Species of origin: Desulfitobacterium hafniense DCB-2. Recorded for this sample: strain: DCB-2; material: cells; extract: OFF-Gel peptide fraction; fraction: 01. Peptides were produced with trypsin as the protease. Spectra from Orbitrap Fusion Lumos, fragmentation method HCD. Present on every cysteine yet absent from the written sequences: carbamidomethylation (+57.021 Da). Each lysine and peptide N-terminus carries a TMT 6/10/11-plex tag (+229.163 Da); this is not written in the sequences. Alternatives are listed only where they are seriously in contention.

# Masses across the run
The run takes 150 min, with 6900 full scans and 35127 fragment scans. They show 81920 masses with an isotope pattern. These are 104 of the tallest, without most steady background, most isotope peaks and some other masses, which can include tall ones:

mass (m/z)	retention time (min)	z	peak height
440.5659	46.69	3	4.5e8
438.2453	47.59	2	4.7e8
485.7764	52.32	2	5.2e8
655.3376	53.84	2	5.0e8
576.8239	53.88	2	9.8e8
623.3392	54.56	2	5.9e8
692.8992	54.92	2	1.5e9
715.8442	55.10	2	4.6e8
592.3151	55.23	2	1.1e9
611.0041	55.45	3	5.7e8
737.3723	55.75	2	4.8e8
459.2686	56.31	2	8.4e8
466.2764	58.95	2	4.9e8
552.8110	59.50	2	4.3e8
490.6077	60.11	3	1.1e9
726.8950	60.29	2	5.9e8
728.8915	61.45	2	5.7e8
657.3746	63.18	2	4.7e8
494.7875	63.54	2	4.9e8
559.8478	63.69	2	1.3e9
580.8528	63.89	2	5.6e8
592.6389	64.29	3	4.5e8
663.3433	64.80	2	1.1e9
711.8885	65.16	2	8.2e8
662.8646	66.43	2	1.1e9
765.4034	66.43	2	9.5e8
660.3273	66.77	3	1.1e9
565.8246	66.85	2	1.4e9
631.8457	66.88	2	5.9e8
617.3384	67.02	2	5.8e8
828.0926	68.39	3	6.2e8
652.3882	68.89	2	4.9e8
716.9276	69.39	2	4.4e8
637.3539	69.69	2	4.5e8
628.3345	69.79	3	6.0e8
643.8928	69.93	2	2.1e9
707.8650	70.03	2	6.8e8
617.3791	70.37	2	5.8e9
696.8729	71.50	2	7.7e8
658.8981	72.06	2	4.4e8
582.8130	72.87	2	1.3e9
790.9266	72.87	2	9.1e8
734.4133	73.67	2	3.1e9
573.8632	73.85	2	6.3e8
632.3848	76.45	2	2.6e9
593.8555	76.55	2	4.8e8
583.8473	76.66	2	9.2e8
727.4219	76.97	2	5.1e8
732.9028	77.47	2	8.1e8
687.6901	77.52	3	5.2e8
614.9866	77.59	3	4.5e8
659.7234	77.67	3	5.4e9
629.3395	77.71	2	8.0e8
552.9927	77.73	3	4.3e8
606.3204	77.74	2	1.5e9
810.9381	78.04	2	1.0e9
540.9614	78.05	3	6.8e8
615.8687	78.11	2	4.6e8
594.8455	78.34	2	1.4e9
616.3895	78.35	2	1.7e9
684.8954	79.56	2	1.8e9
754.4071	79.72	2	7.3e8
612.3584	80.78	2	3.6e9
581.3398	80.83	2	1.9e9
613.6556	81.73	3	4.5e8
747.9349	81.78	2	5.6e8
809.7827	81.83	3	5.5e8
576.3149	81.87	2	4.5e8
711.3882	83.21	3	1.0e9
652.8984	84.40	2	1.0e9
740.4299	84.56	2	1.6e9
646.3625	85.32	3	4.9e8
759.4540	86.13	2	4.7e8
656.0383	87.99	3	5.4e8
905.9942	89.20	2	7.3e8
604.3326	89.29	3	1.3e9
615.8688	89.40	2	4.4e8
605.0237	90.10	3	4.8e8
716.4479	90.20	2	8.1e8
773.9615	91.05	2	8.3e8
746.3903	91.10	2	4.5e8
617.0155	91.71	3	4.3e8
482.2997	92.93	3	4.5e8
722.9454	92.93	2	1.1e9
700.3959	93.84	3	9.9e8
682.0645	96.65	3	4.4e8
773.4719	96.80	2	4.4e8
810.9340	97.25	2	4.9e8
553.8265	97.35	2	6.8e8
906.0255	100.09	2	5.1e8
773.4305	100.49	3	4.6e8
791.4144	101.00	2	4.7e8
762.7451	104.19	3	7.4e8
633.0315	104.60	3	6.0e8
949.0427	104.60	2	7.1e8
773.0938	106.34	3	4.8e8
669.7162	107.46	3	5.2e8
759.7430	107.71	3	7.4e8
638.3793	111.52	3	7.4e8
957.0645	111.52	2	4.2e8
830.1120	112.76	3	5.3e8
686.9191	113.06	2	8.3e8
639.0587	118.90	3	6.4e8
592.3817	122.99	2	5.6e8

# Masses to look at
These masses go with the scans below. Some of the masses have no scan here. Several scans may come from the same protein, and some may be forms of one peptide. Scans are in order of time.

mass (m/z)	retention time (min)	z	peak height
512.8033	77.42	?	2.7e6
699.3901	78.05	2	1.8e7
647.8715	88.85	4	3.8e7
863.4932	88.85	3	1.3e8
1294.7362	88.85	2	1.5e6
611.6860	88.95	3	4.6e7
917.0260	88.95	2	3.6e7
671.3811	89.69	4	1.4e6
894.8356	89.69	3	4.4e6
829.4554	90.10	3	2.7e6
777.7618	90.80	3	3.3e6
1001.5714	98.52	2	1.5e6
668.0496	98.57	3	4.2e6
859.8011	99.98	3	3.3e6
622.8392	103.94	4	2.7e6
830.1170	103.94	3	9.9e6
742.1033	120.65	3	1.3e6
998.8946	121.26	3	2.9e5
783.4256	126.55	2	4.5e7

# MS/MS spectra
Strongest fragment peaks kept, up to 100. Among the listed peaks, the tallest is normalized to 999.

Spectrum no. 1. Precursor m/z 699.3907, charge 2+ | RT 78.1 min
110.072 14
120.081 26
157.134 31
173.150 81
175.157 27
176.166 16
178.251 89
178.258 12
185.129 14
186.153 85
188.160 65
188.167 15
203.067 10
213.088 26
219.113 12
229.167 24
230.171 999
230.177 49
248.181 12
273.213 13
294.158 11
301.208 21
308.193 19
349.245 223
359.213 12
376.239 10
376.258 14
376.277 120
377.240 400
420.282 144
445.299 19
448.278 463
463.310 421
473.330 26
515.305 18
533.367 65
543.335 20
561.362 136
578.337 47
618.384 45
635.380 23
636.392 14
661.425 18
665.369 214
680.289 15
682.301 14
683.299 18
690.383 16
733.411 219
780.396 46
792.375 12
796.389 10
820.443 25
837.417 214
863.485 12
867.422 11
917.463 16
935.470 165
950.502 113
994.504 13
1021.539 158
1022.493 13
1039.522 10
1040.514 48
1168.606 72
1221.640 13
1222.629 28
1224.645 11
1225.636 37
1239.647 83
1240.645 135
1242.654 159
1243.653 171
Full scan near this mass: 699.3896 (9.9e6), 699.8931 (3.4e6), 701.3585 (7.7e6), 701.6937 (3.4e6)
Peak identities:
376.277 y1 +K
463.310 y2 +S
578.337 y3 +D
665.369 y4 +S
780.396 y5 +D
837.417 y6 +G
950.502 y7 +I
1021.539 y8 +A
377.240 b1 +F
448.278 b2 +A
561.362 b3 +I
618.384 b4 +G
733.411 b5 +D
820.443 b6 +S
935.470 b7 +D
445.299 y2-H2O
917.463 b7-H2O
349.245 a1
420.282 a2
533.367 a3
690.383 precursor-H2O 2+
157.134 internal AI-CO
185.129 internal AI
203.067 internal DS
120.081 immonium F
230.171 tag ion
Peptide matches:
1. FAIGDSDSK (0.99)
From: FAD linked oxidase domain protein (Dhaf_4383, B8FVI6)

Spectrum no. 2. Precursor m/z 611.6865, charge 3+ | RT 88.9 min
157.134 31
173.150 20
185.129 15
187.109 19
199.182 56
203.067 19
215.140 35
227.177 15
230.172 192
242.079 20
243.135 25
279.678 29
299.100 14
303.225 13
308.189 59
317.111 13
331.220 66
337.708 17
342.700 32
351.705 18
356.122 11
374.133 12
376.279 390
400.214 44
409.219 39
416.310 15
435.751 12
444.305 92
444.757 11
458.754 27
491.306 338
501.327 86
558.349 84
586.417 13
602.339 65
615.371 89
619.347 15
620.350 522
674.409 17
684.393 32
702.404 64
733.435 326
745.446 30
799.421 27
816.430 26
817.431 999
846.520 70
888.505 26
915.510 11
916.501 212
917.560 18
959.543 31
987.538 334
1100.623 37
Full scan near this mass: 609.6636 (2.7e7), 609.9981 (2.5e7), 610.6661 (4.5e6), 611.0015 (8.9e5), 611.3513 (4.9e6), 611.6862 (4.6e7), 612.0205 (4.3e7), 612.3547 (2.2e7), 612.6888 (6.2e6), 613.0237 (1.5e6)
Peak identities:
376.279 y1 +K
491.306 y2 +D
620.350 y3 +E
733.435 y4 +I
846.520 y5 +I
917.560 y6 +A
331.220 b1 +T
444.305 b2 +L
501.327 b3 +G
558.349 b4 +G
615.371 b5 +G
702.404 b6 +S
817.431 b7 +D
916.501 b8 +V
987.538 b9 +A
1100.623 b10 +I
602.339 y3-H2O
684.393 b6-H2O
799.421 b7-H2O
303.225 a1
416.310 a2
674.409 a6
888.505 a8
959.543 a9
157.134 internal AI-CO
185.129 internal AI
199.182 internal II-CO
203.067 internal SD
215.140 internal IE-CO
227.177 internal II
243.135 internal IE
317.111 internal GGSD
230.172 tag ion
Peptide matches:
1. TLGGGSDVAIIEDK (0.99)
From: FAD linked oxidase domain protein (Dhaf_4383, B8FVI6)

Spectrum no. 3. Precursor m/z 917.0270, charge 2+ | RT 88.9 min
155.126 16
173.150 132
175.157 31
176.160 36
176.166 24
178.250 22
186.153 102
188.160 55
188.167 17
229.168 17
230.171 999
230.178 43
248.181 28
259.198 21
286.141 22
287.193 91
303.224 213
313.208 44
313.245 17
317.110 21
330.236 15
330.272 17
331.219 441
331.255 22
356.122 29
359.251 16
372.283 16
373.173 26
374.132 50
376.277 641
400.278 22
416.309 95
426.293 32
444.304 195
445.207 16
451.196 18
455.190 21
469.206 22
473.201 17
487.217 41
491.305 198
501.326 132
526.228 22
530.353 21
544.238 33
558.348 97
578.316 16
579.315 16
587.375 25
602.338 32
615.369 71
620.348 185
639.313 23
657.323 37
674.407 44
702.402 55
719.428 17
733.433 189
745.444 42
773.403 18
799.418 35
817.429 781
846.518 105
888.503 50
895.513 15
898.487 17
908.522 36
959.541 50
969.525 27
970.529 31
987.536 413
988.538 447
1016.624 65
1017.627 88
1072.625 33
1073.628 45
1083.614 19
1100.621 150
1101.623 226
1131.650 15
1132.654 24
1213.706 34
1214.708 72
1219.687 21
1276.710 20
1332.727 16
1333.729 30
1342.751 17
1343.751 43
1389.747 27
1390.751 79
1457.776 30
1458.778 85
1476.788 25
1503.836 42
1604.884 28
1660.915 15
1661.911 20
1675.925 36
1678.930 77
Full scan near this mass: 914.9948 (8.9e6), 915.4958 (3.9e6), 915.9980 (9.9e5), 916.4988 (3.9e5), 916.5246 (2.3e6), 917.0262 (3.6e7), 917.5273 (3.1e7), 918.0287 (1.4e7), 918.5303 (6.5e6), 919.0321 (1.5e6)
The same neutral mass as scan 2, at another charge and at about the same time. Shared peaks include scan 2's b7, b9, b10, y1, y2, y3, y4 and y5.
Peak identities:
376.277 y1 +K
491.305 y2 +D
620.348 y3 +E
733.433 y4 +I
846.518 y5 +I
1016.624 y7 +VA
1131.650 y8 +D
1332.727 y11 +GGS
1389.747 y12 +G
331.219 b1 +T
444.304 b2 +L
501.326 b3 +G
558.348 b4 +G
615.369 b5 +G
702.402 b6 +S
817.429 b7 +D
987.536 b9 +VA
1100.621 b10 +I
1213.706 b11 +I
1342.751 b12 +E
1457.776 b13 +D
359.251 y1-NH3
602.338 y3-H2O
426.293 b2-H2O
799.418 b7-H2O
898.487 b8-H2O
969.525 b9-H2O
303.224 a1
416.309 a2
530.353 a4
587.375 a5
674.407 a6
959.541 a9
1072.625 a10
286.141 internal DVA
317.110 internal GGSD
373.173 internal SDVA
230.171 tag ion
970.529 b9-H2O iso1
988.538 b9 iso1
Peptide matches:
1. TLGGGSDVAIIEDK (0.99)
From: FAD linked oxidase domain protein (Dhaf_4383, B8FVI6)

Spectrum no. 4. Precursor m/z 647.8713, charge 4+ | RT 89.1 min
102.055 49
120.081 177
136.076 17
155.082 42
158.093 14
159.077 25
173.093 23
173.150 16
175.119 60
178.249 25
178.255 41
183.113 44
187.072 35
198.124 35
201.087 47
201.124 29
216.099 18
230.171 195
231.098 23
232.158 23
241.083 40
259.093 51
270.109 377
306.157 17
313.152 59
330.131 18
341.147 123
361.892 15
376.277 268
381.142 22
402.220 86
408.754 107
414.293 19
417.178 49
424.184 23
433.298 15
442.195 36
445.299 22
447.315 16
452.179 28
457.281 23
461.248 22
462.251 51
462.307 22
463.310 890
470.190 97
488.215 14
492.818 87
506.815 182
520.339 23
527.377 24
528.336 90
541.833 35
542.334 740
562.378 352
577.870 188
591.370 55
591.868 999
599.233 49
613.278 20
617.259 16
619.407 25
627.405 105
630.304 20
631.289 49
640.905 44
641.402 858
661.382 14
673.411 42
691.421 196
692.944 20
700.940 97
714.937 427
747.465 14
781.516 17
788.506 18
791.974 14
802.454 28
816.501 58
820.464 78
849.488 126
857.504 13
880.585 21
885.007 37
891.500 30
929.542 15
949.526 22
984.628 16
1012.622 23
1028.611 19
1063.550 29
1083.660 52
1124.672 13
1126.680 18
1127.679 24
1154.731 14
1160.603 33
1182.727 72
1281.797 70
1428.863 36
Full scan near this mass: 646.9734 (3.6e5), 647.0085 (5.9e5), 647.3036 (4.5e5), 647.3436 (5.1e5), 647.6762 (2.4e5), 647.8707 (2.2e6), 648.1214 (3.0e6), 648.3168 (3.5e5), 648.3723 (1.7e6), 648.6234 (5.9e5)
Peak identities:
376.277 y1 +K
463.310 y2 +S
232.158 y2 2+
562.378 y3 +V
691.421 y4 +E
820.464 y5 +E
891.500 y6 +A
1063.550 y8 +GD
1160.603 y9 +P
402.220 b2 +GD
816.501 b4 +GK
408.754 b4 2+
457.281 b5 2+ +P
1012.622 b6 +V
506.815 b6 2+
1083.660 b7 +A
542.334 b7 2+
1182.727 b8 +V
591.868 b8 2+
1281.797 b9 +V
641.402 b9 2+
1428.863 b10 +F
714.937 b10 2+
791.974 b12 2+ +PG
849.488 b13 2+ +D
885.007 b14 2+ +A
949.526 b15 2+ +E
445.299 y2-H2O
673.411 y4-H2O
802.454 y5-H2O
788.506 a4
984.628 a6
1154.731 a8
155.082 internal PG
159.077 internal DA-CO
173.093 internal AE-CO
187.072 internal DA
201.087 internal AE
231.098 internal EE-CO
241.083 internal EE-H2O
259.093 internal EE
270.109 internal PGD
330.131 internal AEE
341.147 internal PGDA
417.178 internal FPGD
470.190 internal PGDAE
599.233 internal PGDAEE
102.055 immonium E
120.081 immonium F
230.171 tag ion
Peptide matches:
1. GDGKPVAVVFPGDAEEVSK (0.99)
From: FAD linked oxidase domain protein (Dhaf_4383, B8FVI6)

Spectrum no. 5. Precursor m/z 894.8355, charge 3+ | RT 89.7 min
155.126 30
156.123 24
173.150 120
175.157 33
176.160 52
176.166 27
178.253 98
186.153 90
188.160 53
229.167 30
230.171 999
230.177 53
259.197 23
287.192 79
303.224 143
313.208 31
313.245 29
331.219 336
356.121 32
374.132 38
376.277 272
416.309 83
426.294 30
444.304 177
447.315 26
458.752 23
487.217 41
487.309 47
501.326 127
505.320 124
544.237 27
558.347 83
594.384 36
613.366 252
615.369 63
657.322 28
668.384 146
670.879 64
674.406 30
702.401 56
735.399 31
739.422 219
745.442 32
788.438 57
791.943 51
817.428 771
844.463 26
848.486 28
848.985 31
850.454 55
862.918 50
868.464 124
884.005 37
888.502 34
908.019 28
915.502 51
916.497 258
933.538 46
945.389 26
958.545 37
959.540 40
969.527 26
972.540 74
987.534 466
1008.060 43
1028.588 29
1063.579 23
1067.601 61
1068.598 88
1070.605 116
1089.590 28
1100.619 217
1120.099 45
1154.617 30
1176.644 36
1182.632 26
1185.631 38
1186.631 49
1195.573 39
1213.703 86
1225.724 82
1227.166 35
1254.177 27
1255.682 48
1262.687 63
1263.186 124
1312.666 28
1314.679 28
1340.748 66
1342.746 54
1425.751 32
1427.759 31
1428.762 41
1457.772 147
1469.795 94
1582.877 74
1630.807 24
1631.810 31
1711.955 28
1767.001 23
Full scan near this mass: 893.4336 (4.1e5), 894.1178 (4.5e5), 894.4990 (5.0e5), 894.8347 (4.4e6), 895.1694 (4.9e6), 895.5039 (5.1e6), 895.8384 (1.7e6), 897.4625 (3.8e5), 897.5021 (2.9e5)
Against scan 3, this peptide measures about 849.45 Da heavier. Shared peaks include scan 3's b6, b7, b9, b10, b11, b12, b13 and y1. Moved by the same mass: scan 3's y2 to 1340.748 (y7 here), y3 to 1469.795 (y8 here), y4 to 1582.877 (y9 here).
Peak identities:
376.277 y1 +K
505.320 y2 +E
668.384 y3 +Y
739.422 y4 +A
868.464 y5 +E
1225.724 y6 +K
613.366 y6 2+
1340.748 y7 +D
670.879 y7 2+
1469.795 y8 +E
735.399 y8 2+
1582.877 y9 +I
791.943 y9 2+
848.486 y10 2+ +I
1767.001 y11 +A
884.005 y11 2+
933.538 y12 2+ +V
1120.099 y17 2+
1176.644 y18 2+ +L
331.219 b1 +T
444.304 b2 +L
501.326 b3 +G
558.347 b4 +G
615.369 b5 +G
702.401 b6 +S
817.428 b7 +D
916.497 b8 +V
987.534 b9 +A
1100.619 b10 +I
1213.703 b11 +I
1342.746 b12 +E
1457.772 b13 +D
908.019 b14 2+ +K
972.540 b15 2+ +E
1008.060 b16 2+ +A
1089.590 b17 2+ +Y
487.309 y2-H2O
850.454 y5-H2O
426.294 b2-H2O
969.527 b9-H2O
303.224 a1
416.309 a2
674.406 a6
888.502 a8
959.540 a9
230.171 tag ion
848.985 y10 2+ iso1
Peptide matches:
1. TLGGGSDVAIIEDKEAYEK (0.99)
From: FAD linked oxidase domain protein (Dhaf_4383, B8FVI6)

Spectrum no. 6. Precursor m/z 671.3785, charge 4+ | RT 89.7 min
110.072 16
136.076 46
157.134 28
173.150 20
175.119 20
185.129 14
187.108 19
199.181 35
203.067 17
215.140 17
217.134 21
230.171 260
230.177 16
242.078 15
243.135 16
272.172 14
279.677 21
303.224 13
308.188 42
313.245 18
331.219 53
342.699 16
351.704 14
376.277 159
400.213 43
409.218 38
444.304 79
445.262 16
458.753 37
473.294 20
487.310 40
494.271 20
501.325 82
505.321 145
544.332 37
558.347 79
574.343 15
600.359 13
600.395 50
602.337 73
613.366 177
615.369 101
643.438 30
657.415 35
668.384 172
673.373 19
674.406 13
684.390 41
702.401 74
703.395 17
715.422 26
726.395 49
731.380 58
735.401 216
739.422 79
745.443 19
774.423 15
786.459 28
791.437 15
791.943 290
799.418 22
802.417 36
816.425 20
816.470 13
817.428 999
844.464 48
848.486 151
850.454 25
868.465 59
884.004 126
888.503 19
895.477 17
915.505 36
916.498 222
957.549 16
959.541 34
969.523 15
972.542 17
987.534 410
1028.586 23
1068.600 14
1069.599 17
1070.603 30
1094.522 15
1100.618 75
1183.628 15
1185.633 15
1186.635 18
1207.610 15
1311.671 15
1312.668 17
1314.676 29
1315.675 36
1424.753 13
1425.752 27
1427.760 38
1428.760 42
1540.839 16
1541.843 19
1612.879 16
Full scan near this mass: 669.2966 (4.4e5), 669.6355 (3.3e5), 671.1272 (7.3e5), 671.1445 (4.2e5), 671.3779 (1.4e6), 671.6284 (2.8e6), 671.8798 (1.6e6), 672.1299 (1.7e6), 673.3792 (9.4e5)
Same neutral mass as scan 5, at another charge and at about the same time. The peaks in common include that scan's y3, y4, y5, y6 2+, y8 2+, y9 2+, y10 2+ and y11 2+.
Peak identities:
376.277 y1 +K
505.321 y2 +E
668.384 y3 +Y
739.422 y4 +A
868.465 y5 +E
613.366 y6 2+ +K
735.401 y8 2+ +ED
791.943 y9 2+ +I
848.486 y10 2+ +I
884.004 y11 2+ +A
331.219 b1 +T
444.304 b2 +L
501.325 b3 +G
558.347 b4 +G
615.369 b5 +G
702.401 b6 +S
817.428 b7 +D
916.498 b8 +V
987.534 b9 +A
1100.618 b10 +I
972.542 b15 2+
487.310 y2-H2O
850.454 y5-H2O
726.395 y8-H2O 2+
684.390 b6-H2O
799.418 b7-H2O
969.523 b9-H2O
303.224 a1
674.406 a6
888.503 a8
959.541 a9
157.134 internal AI-CO
185.129 internal AI
203.067 internal SD
215.140 internal IE-CO
243.135 internal IE
473.294 internal DK
602.337 internal EDK
673.373 internal DKEA
715.422 internal IEDK
731.380 internal EDKE
136.076 immonium Y
230.171 tag ion
Peptide matches:
1. TLGGGSDVAIIEDKEAYEK (0.99)
From: FAD linked oxidase domain protein (Dhaf_4383, B8FVI6)

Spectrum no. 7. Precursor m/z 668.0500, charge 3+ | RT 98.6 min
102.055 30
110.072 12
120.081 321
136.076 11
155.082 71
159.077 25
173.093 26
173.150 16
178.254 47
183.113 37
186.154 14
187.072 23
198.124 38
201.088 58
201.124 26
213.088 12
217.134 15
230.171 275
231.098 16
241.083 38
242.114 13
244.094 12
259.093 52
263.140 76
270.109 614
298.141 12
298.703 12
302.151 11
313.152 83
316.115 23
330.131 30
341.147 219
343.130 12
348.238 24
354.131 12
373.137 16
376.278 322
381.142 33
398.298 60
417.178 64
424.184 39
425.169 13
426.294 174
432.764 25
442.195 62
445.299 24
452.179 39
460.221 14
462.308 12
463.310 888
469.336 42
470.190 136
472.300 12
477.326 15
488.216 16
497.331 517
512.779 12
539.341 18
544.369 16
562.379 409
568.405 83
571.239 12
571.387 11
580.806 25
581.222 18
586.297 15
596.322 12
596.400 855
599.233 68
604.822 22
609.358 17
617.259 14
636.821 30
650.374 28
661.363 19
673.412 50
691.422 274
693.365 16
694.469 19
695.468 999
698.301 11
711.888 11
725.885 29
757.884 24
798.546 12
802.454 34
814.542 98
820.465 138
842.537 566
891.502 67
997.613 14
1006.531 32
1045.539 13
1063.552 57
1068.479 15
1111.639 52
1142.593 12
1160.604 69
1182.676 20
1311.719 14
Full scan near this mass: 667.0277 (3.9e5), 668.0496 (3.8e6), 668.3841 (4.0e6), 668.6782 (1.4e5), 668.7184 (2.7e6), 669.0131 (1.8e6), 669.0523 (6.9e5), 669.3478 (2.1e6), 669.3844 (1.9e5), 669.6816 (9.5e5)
Against scan 4, this peptide measures about 586.33 Da lighter. The peaks in common include that scan's y1, y2, y3, y4, y5, y6, y8 and y9. Moved by the same mass: that scan's b6 to 426.294 (b2 here), b7 to 497.331 (b3 here), b8 to 596.400 (b4 here), b9 to 695.468 (b5 here), b10 to 842.537 (b6 here).
Peak identities:
376.278 y1 +K
463.310 y2 +S
562.379 y3 +V
691.422 y4 +E
820.465 y5 +E
891.502 y6 +A
1006.531 y7 +D
1063.552 y8 +G
1160.604 y9 +P
580.806 y9 2+
426.294 b2 +PV
497.331 b3 +A
596.400 b4 +V
695.468 b5 +V
842.537 b6 +F
1111.639 b9 +PGD
1182.676 b10 +A
1311.719 b11 +E
445.299 y2-H2O
544.369 y3-H2O
673.412 y4-H2O
802.454 y5-H2O
1045.539 y8-H2O
1142.593 y9-H2O
398.298 a2
469.336 a3
568.405 a4
814.542 a6
155.082 internal PG
159.077 internal DA-CO
173.093 internal AE-CO
187.072 internal DA
201.088 internal AE
231.098 internal EE-CO
241.083 internal EE-H2O
244.094 internal GDA
259.093 internal EE
270.109 internal PGD
302.151 internal FPG
316.115 internal DAE
330.131 internal AEE
341.147 internal PGDA
373.137 internal GDAE
417.178 internal FPGD
470.190 internal PGDAE
599.233 internal PGDAEE
102.055 immonium E
120.081 immonium F
230.171 tag ion
Peptide matches:
1. PVAVVFPGDAEEVSK (0.99)
From: FAD linked oxidase domain protein (Dhaf_4383, B8FVI6)

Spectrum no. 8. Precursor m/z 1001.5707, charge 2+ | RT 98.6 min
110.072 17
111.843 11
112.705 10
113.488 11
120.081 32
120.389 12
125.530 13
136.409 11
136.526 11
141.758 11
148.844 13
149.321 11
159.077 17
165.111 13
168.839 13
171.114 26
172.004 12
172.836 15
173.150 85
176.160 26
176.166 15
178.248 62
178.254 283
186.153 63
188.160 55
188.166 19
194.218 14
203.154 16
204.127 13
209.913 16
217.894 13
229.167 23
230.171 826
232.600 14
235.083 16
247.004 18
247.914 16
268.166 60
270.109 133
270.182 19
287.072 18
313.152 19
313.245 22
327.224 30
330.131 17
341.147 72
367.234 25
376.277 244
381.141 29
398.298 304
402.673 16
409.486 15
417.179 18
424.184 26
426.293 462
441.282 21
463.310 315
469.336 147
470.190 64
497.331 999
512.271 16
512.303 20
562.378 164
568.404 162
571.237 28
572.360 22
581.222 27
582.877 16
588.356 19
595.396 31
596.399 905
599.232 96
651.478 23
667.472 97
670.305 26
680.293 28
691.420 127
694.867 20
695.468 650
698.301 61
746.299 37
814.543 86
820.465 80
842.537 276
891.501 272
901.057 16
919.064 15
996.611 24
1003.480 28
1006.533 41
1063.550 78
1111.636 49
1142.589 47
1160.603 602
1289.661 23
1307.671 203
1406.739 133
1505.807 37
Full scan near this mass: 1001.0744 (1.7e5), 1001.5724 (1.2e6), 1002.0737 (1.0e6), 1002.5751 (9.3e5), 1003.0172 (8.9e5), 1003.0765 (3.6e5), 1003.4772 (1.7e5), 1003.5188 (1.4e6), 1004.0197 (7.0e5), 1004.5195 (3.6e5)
The same neutral mass as scan 7, in a different charge state and at about the same time. Recurring here: that scan's y2, y3, y4, y5, y6, y7, y8 and y9.
Peak identities:
376.277 y1 +K
463.310 y2 +S
562.378 y3 +V
691.420 y4 +E
820.465 y5 +E
891.501 y6 +A
1006.533 y7 +D
1063.550 y8 +G
1160.603 y9 +P
1307.671 y10 +F
1406.739 y11 +V
1505.807 y12 +V
327.224 b1 +P
426.293 b2 +V
497.331 b3 +A
596.399 b4 +V
695.468 b5 +V
842.537 b6 +F
996.611 b8 +PG
1111.636 b9 +D
1142.589 y9-H2O
1289.661 y10-H2O
694.867 y11-H2O 2+
398.298 a2
469.336 a3
568.404 a4
667.472 a5
814.543 a6
171.114 internal VA
270.109 internal PGD
270.182 internal VAV
330.131 internal AEE
341.147 internal PGDA
417.179 internal FPGD
470.190 internal PGDAE
599.232 internal PGDAEE
120.081 immonium F
230.171 tag ion
Peptide matches:
1. PVAVVFPGDAEEVSK (0.99)
From: FAD linked oxidase domain protein (Dhaf_4383, B8FVI6)

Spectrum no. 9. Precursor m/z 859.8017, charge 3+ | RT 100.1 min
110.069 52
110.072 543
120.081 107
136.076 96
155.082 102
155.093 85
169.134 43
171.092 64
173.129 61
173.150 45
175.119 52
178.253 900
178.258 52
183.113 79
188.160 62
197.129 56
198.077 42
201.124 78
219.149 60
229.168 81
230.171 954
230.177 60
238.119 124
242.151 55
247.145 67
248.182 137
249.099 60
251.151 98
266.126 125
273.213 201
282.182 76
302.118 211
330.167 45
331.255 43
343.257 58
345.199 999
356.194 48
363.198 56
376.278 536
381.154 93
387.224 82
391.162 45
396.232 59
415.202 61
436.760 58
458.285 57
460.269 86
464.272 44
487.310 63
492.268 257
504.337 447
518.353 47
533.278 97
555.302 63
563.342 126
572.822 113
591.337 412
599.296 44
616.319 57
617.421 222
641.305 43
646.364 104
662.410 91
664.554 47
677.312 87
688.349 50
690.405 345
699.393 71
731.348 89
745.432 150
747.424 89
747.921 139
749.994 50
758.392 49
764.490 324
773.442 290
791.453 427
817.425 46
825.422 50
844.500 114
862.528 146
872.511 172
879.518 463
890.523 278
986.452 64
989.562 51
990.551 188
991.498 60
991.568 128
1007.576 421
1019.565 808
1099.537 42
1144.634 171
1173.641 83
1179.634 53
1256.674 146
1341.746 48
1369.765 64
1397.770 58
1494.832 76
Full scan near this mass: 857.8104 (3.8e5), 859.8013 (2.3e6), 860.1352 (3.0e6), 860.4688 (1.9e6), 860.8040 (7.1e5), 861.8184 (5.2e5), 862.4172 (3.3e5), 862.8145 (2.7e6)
Peak identities:
376.278 y1 +K
504.337 y2 +Q
617.421 y3 +I
764.490 y4 +F
879.518 y5 +D
1007.576 y6 +Q
1144.634 y7 +H
572.822 y7 2+
345.199 b1 +N[Deamidated]
492.268 b2 +F
591.337 b3 +V
690.405 b4 +V
791.453 b5 +T
890.523 b6 +V
1019.565 b7 +E
1173.641 b9 +PG
487.310 y2-NH3
989.562 y6-H2O
990.551 y6-NH3
1494.832 y11-CH4SO
773.442 b5-H2O
872.511 b6-H2O
1256.674 b10-CH4SO
1369.765 b11-CH4SO
464.272 a2
563.342 a3
662.410 a4
862.528 a6
991.568 a7
155.082 internal PG
173.129 internal VT-CO
183.113 internal VT-H2O
201.124 internal VT
219.149 internal FV-CO
242.151 internal IQ
247.145 internal FV
251.151 internal LH
266.126 internal HQ
302.118 internal PGM[Oxidation]
330.167 internal TVE
381.154 internal HQD
391.162 internal QDF
415.202 internal PGM[Oxidation]L
110.072 immonium H
120.081 immonium F
230.171 tag ion
Peptide matches:
1. N[Deamidated]FVVTVEPGM[Oxidation]LHQDFIQK (0.80)
2. N[Deamidated]FVVTVEP[Oxidation]GMLHQDFIQK (0.20)
These differ only in where the modification sits.
From: FAD linked oxidase domain protein (Dhaf_4383, B8FVI6)

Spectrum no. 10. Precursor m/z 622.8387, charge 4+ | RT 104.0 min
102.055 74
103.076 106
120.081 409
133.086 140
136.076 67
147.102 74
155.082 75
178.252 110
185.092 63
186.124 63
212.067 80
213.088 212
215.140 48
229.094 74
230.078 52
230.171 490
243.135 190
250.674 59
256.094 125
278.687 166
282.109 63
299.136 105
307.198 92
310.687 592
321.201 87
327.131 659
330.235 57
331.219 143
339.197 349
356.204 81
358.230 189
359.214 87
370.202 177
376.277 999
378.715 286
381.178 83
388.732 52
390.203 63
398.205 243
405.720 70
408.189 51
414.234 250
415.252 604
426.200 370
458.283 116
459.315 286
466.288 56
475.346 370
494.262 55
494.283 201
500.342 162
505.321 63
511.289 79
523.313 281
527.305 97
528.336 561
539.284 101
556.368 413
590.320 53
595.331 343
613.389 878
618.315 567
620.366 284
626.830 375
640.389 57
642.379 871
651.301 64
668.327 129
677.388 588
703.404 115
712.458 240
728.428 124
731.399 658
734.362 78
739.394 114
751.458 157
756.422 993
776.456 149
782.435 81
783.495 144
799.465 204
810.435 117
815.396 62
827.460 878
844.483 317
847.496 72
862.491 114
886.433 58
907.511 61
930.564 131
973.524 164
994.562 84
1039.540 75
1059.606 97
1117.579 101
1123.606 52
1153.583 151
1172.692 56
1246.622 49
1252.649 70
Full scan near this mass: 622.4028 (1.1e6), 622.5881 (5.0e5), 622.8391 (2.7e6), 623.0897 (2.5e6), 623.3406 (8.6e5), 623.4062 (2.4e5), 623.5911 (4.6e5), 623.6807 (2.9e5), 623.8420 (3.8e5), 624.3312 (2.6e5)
Peak identities:
376.277 y1 +K
523.313 y2 +M[Oxidation]
620.366 y3 +P
310.687 y3 2+
677.388 y4 +G
339.197 y4 2+
776.456 y5 +V
388.732 y5 2+
847.496 y6 +A
994.562 y7 +F
1123.606 y8 +E
358.230 b1 +Q
415.252 b2 +G
528.336 b3 +L
642.379 b4 +N
756.422 b5 +N
827.460 b6 +A
1039.540 b8 +PD
1153.583 b9 +N
1252.649 b10 +V
459.315 y2-CH4SO
556.368 y3-CH4SO
278.687 y3-CH4SO 2+
613.389 y4-CH4SO
307.198 y4-CH4SO 2+
712.458 y5-CH4SO
783.495 y6-CH4SO
930.564 y7-CH4SO
1059.606 y8-CH4SO
1172.692 y9-CH4SO
739.394 b5-NH3
810.435 b6-NH3
330.235 a1
500.342 a3
728.428 a5
799.465 a6
155.082 internal GP
185.092 internal PD-CO
213.088 internal PD
215.140 internal LE-CO
229.094 internal NN
230.078 internal DN
243.135 internal LE
327.131 internal PDN
390.203 internal LEF
426.200 internal PDNV
539.284 internal PDNVL
668.327 internal PDNVLE
102.055 immonium E
120.081 immonium F
230.171 tag ion
Peptide matches:
1. QGLNNAPDNVLEFAVGPM[Oxidation]K (0.99)
From: FAD linked oxidase domain protein (Dhaf_4383, B8FVI6)

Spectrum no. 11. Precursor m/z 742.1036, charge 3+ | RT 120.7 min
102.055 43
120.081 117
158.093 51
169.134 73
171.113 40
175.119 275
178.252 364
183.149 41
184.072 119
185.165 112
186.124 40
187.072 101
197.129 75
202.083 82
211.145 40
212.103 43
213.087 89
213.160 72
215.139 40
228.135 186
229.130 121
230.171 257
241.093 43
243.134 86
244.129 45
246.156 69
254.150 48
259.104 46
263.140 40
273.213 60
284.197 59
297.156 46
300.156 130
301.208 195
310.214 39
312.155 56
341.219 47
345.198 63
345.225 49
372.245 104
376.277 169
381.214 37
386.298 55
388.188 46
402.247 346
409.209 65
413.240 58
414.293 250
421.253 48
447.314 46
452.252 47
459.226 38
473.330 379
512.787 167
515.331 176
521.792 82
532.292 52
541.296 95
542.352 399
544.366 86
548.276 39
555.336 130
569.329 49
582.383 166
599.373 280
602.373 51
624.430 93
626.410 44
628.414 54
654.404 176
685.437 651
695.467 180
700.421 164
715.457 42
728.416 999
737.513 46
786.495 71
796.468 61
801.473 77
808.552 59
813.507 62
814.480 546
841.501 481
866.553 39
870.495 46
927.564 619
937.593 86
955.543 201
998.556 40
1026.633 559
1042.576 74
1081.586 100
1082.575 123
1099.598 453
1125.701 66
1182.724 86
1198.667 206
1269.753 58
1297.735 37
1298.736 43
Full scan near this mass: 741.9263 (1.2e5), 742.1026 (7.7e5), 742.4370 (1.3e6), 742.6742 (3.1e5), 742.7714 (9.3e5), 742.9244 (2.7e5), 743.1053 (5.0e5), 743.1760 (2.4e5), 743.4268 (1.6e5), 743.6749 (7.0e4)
Peak identities:
175.119 y1 +R
246.156 y2 +A
345.225 y3 +V
402.247 y4 +G
515.331 y5 +L
628.414 y6 +L
685.437 y7 +G
814.480 y8 +E
927.564 y9 +I
1026.633 y10 +V
1125.701 y11 +V
1182.724 y12 +G
1269.753 y13 +S
301.208 b1 +A
414.293 b2 +I
542.352 b3 +Q
599.373 b4 +G
728.416 b5 +E
841.501 b6 +L
955.543 b7 +N
1042.576 b8 +S
1099.598 b9 +G
1198.667 b10 +V
1297.735 b11 +V
158.093 y1-NH3
229.130 y2-NH3
796.468 y8-H2O
1081.586 b9-H2O
1082.575 b9-NH3
273.213 a1
386.298 a2
700.421 a5
813.507 a6
171.113 internal GL
184.072 internal NS-H2O
185.165 internal VI-CO
187.072 internal GE
202.083 internal NS
213.160 internal VI
215.139 internal EL-CO
228.135 internal LN
241.093 internal NSG-H2O
243.134 internal EL
244.129 internal SGV
259.104 internal NSG
284.197 internal GLL
300.156 internal GEL
341.219 internal GLLG
413.240 internal IEGL
102.055 immonium E
230.171 tag ion
1298.736 b11 iso1
Peptide matches:
1. AIQGELNSGVVIEGLLGVAR (0.99)
From: FAD linked oxidase domain protein (Dhaf_4383, B8FVI6)

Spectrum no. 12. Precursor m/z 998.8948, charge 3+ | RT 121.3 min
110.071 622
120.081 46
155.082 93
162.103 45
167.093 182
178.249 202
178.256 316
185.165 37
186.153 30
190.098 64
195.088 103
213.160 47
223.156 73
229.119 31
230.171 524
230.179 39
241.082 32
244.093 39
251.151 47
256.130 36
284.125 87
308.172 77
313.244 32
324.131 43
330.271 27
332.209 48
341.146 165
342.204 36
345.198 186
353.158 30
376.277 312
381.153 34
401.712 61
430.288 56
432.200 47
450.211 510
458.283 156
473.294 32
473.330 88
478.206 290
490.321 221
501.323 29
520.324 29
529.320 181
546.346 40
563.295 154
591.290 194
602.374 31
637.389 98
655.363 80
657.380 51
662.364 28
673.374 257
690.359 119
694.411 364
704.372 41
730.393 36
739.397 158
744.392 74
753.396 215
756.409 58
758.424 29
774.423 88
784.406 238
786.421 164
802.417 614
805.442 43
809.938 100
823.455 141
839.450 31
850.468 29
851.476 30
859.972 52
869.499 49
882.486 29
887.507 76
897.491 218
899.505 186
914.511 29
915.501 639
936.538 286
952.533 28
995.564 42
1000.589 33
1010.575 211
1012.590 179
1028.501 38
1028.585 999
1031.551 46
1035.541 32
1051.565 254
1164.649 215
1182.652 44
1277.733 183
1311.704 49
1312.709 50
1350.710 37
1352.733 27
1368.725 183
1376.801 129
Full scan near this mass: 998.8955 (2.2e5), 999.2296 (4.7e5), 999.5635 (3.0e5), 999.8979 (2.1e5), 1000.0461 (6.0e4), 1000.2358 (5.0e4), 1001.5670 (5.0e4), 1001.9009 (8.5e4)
Peak identities: -
Peptide matches: no reliable match

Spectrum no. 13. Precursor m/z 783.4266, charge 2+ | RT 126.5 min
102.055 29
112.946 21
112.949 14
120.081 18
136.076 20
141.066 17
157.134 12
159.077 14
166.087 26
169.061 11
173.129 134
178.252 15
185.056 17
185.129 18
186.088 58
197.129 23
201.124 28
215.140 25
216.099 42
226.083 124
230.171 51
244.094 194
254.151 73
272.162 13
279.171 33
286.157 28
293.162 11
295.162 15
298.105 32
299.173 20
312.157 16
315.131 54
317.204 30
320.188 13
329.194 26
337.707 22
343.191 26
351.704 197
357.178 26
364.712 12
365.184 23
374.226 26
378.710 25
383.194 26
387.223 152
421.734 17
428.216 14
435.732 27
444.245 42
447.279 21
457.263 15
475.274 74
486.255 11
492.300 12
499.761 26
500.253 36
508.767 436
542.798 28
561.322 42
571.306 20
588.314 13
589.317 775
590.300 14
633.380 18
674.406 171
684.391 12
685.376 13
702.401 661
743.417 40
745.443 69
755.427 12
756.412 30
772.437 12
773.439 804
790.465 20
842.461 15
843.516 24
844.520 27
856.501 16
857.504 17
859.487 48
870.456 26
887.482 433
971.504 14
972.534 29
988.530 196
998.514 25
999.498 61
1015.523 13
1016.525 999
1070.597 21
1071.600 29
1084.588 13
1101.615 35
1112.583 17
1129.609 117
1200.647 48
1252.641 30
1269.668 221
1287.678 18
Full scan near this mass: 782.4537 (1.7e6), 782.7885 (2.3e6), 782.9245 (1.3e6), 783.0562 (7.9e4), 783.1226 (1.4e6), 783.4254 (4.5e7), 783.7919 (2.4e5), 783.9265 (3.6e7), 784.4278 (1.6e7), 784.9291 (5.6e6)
Peak identities:
166.087 y1 +F
279.171 y2 +I
317.204 b1 +S
374.226 b2 +G
475.274 b3 +T
589.317 b4 +N
702.401 b5 +L
773.439 b6 +A
887.482 b7 +N
1016.525 b8 +E
1129.609 b9 +I
1200.647 b10 +A
1287.678 b11 +S
457.263 b3-H2O
571.306 b4-H2O
684.391 b5-H2O
685.376 b5-NH3
755.427 b6-H2O
756.412 b6-NH3
870.456 b7-NH3
998.514 b8-H2O
999.498 b8-NH3
1112.583 b9-NH3
1269.668 b11-H2O
447.279 a3
561.322 a4
674.406 a5
745.443 a6
859.487 a7
988.530 a8
1101.615 a9
141.066 internal GT-H2O
157.134 internal LA-CO
159.077 internal GT
173.129 internal SI-CO
185.129 internal LA
186.088 internal AN
201.124 internal SI
216.099 internal TN
226.083 internal NE-H2O
244.094 internal NE
254.151 internal IAS-H2O
272.162 internal IAS
299.173 internal NLA
315.131 internal ANE
357.178 internal NEI
428.216 internal LANE
102.055 immonium E
120.081 immonium F
230.171 tag ion
Peptide matches:
1. SGTNLANEIASIF (0.99)
From: FAD linked oxidase domain protein (Dhaf_4383, B8FVI6)

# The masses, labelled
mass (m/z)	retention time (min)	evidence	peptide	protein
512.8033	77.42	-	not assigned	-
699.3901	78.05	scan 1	FAIGDSDSK	FAD linked oxidase domain protein (B8FVI6)
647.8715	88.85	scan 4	GDGKPVAVVFPGDAEEVSK	FAD linked oxidase domain protein (B8FVI6)
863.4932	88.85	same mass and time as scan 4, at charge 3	GDGKPVAVVFPGDAEEVSK	FAD linked oxidase domain protein (B8FVI6)
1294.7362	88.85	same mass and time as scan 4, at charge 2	GDGKPVAVVFPGDAEEVSK	FAD linked oxidase domain protein (B8FVI6)
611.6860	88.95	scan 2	TLGGGSDVAIIEDK	FAD linked oxidase domain protein (B8FVI6)
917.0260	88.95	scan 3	TLGGGSDVAIIEDK	FAD linked oxidase domain protein (B8FVI6)
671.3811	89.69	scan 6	TLGGGSDVAIIEDKEAYEK	FAD linked oxidase domain protein (B8FVI6)
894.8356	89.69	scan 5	TLGGGSDVAIIEDKEAYEK	FAD linked oxidase domain protein (B8FVI6)
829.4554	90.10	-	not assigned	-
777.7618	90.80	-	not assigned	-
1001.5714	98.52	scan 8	PVAVVFPGDAEEVSK	FAD linked oxidase domain protein (B8FVI6)
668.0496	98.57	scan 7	PVAVVFPGDAEEVSK	FAD linked oxidase domain protein (B8FVI6)
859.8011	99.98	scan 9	N[Deamidated]FVVTVEPGM[Oxidation]LHQDFIQK (site uncertain)	FAD linked oxidase domain protein (B8FVI6)
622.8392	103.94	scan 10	QGLNNAPDNVLEFAVGPM[Oxidation]K	FAD linked oxidase domain protein (B8FVI6)
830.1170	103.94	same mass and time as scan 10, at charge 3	QGLNNAPDNVLEFAVGPM[Oxidation]K	FAD linked oxidase domain protein (B8FVI6)
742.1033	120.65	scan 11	AIQGELNSGVVIEGLLGVAR	FAD linked oxidase domain protein (B8FVI6)
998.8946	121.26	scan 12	not assigned	-
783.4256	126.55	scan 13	SGTNLANEIASIF	FAD linked oxidase domain protein (B8FVI6)

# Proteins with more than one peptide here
- Scans 1, 2, 3, 4, 5, 6, 7, 8, 9, 10, 11 and 13: 9 peptides of FAD linked oxidase domain protein (Dhaf_4383, B8FVI6). These scans cover residues 30-48, 93-110, 134-142, 268-299, 309-327 and 337-356 of its 430 residues.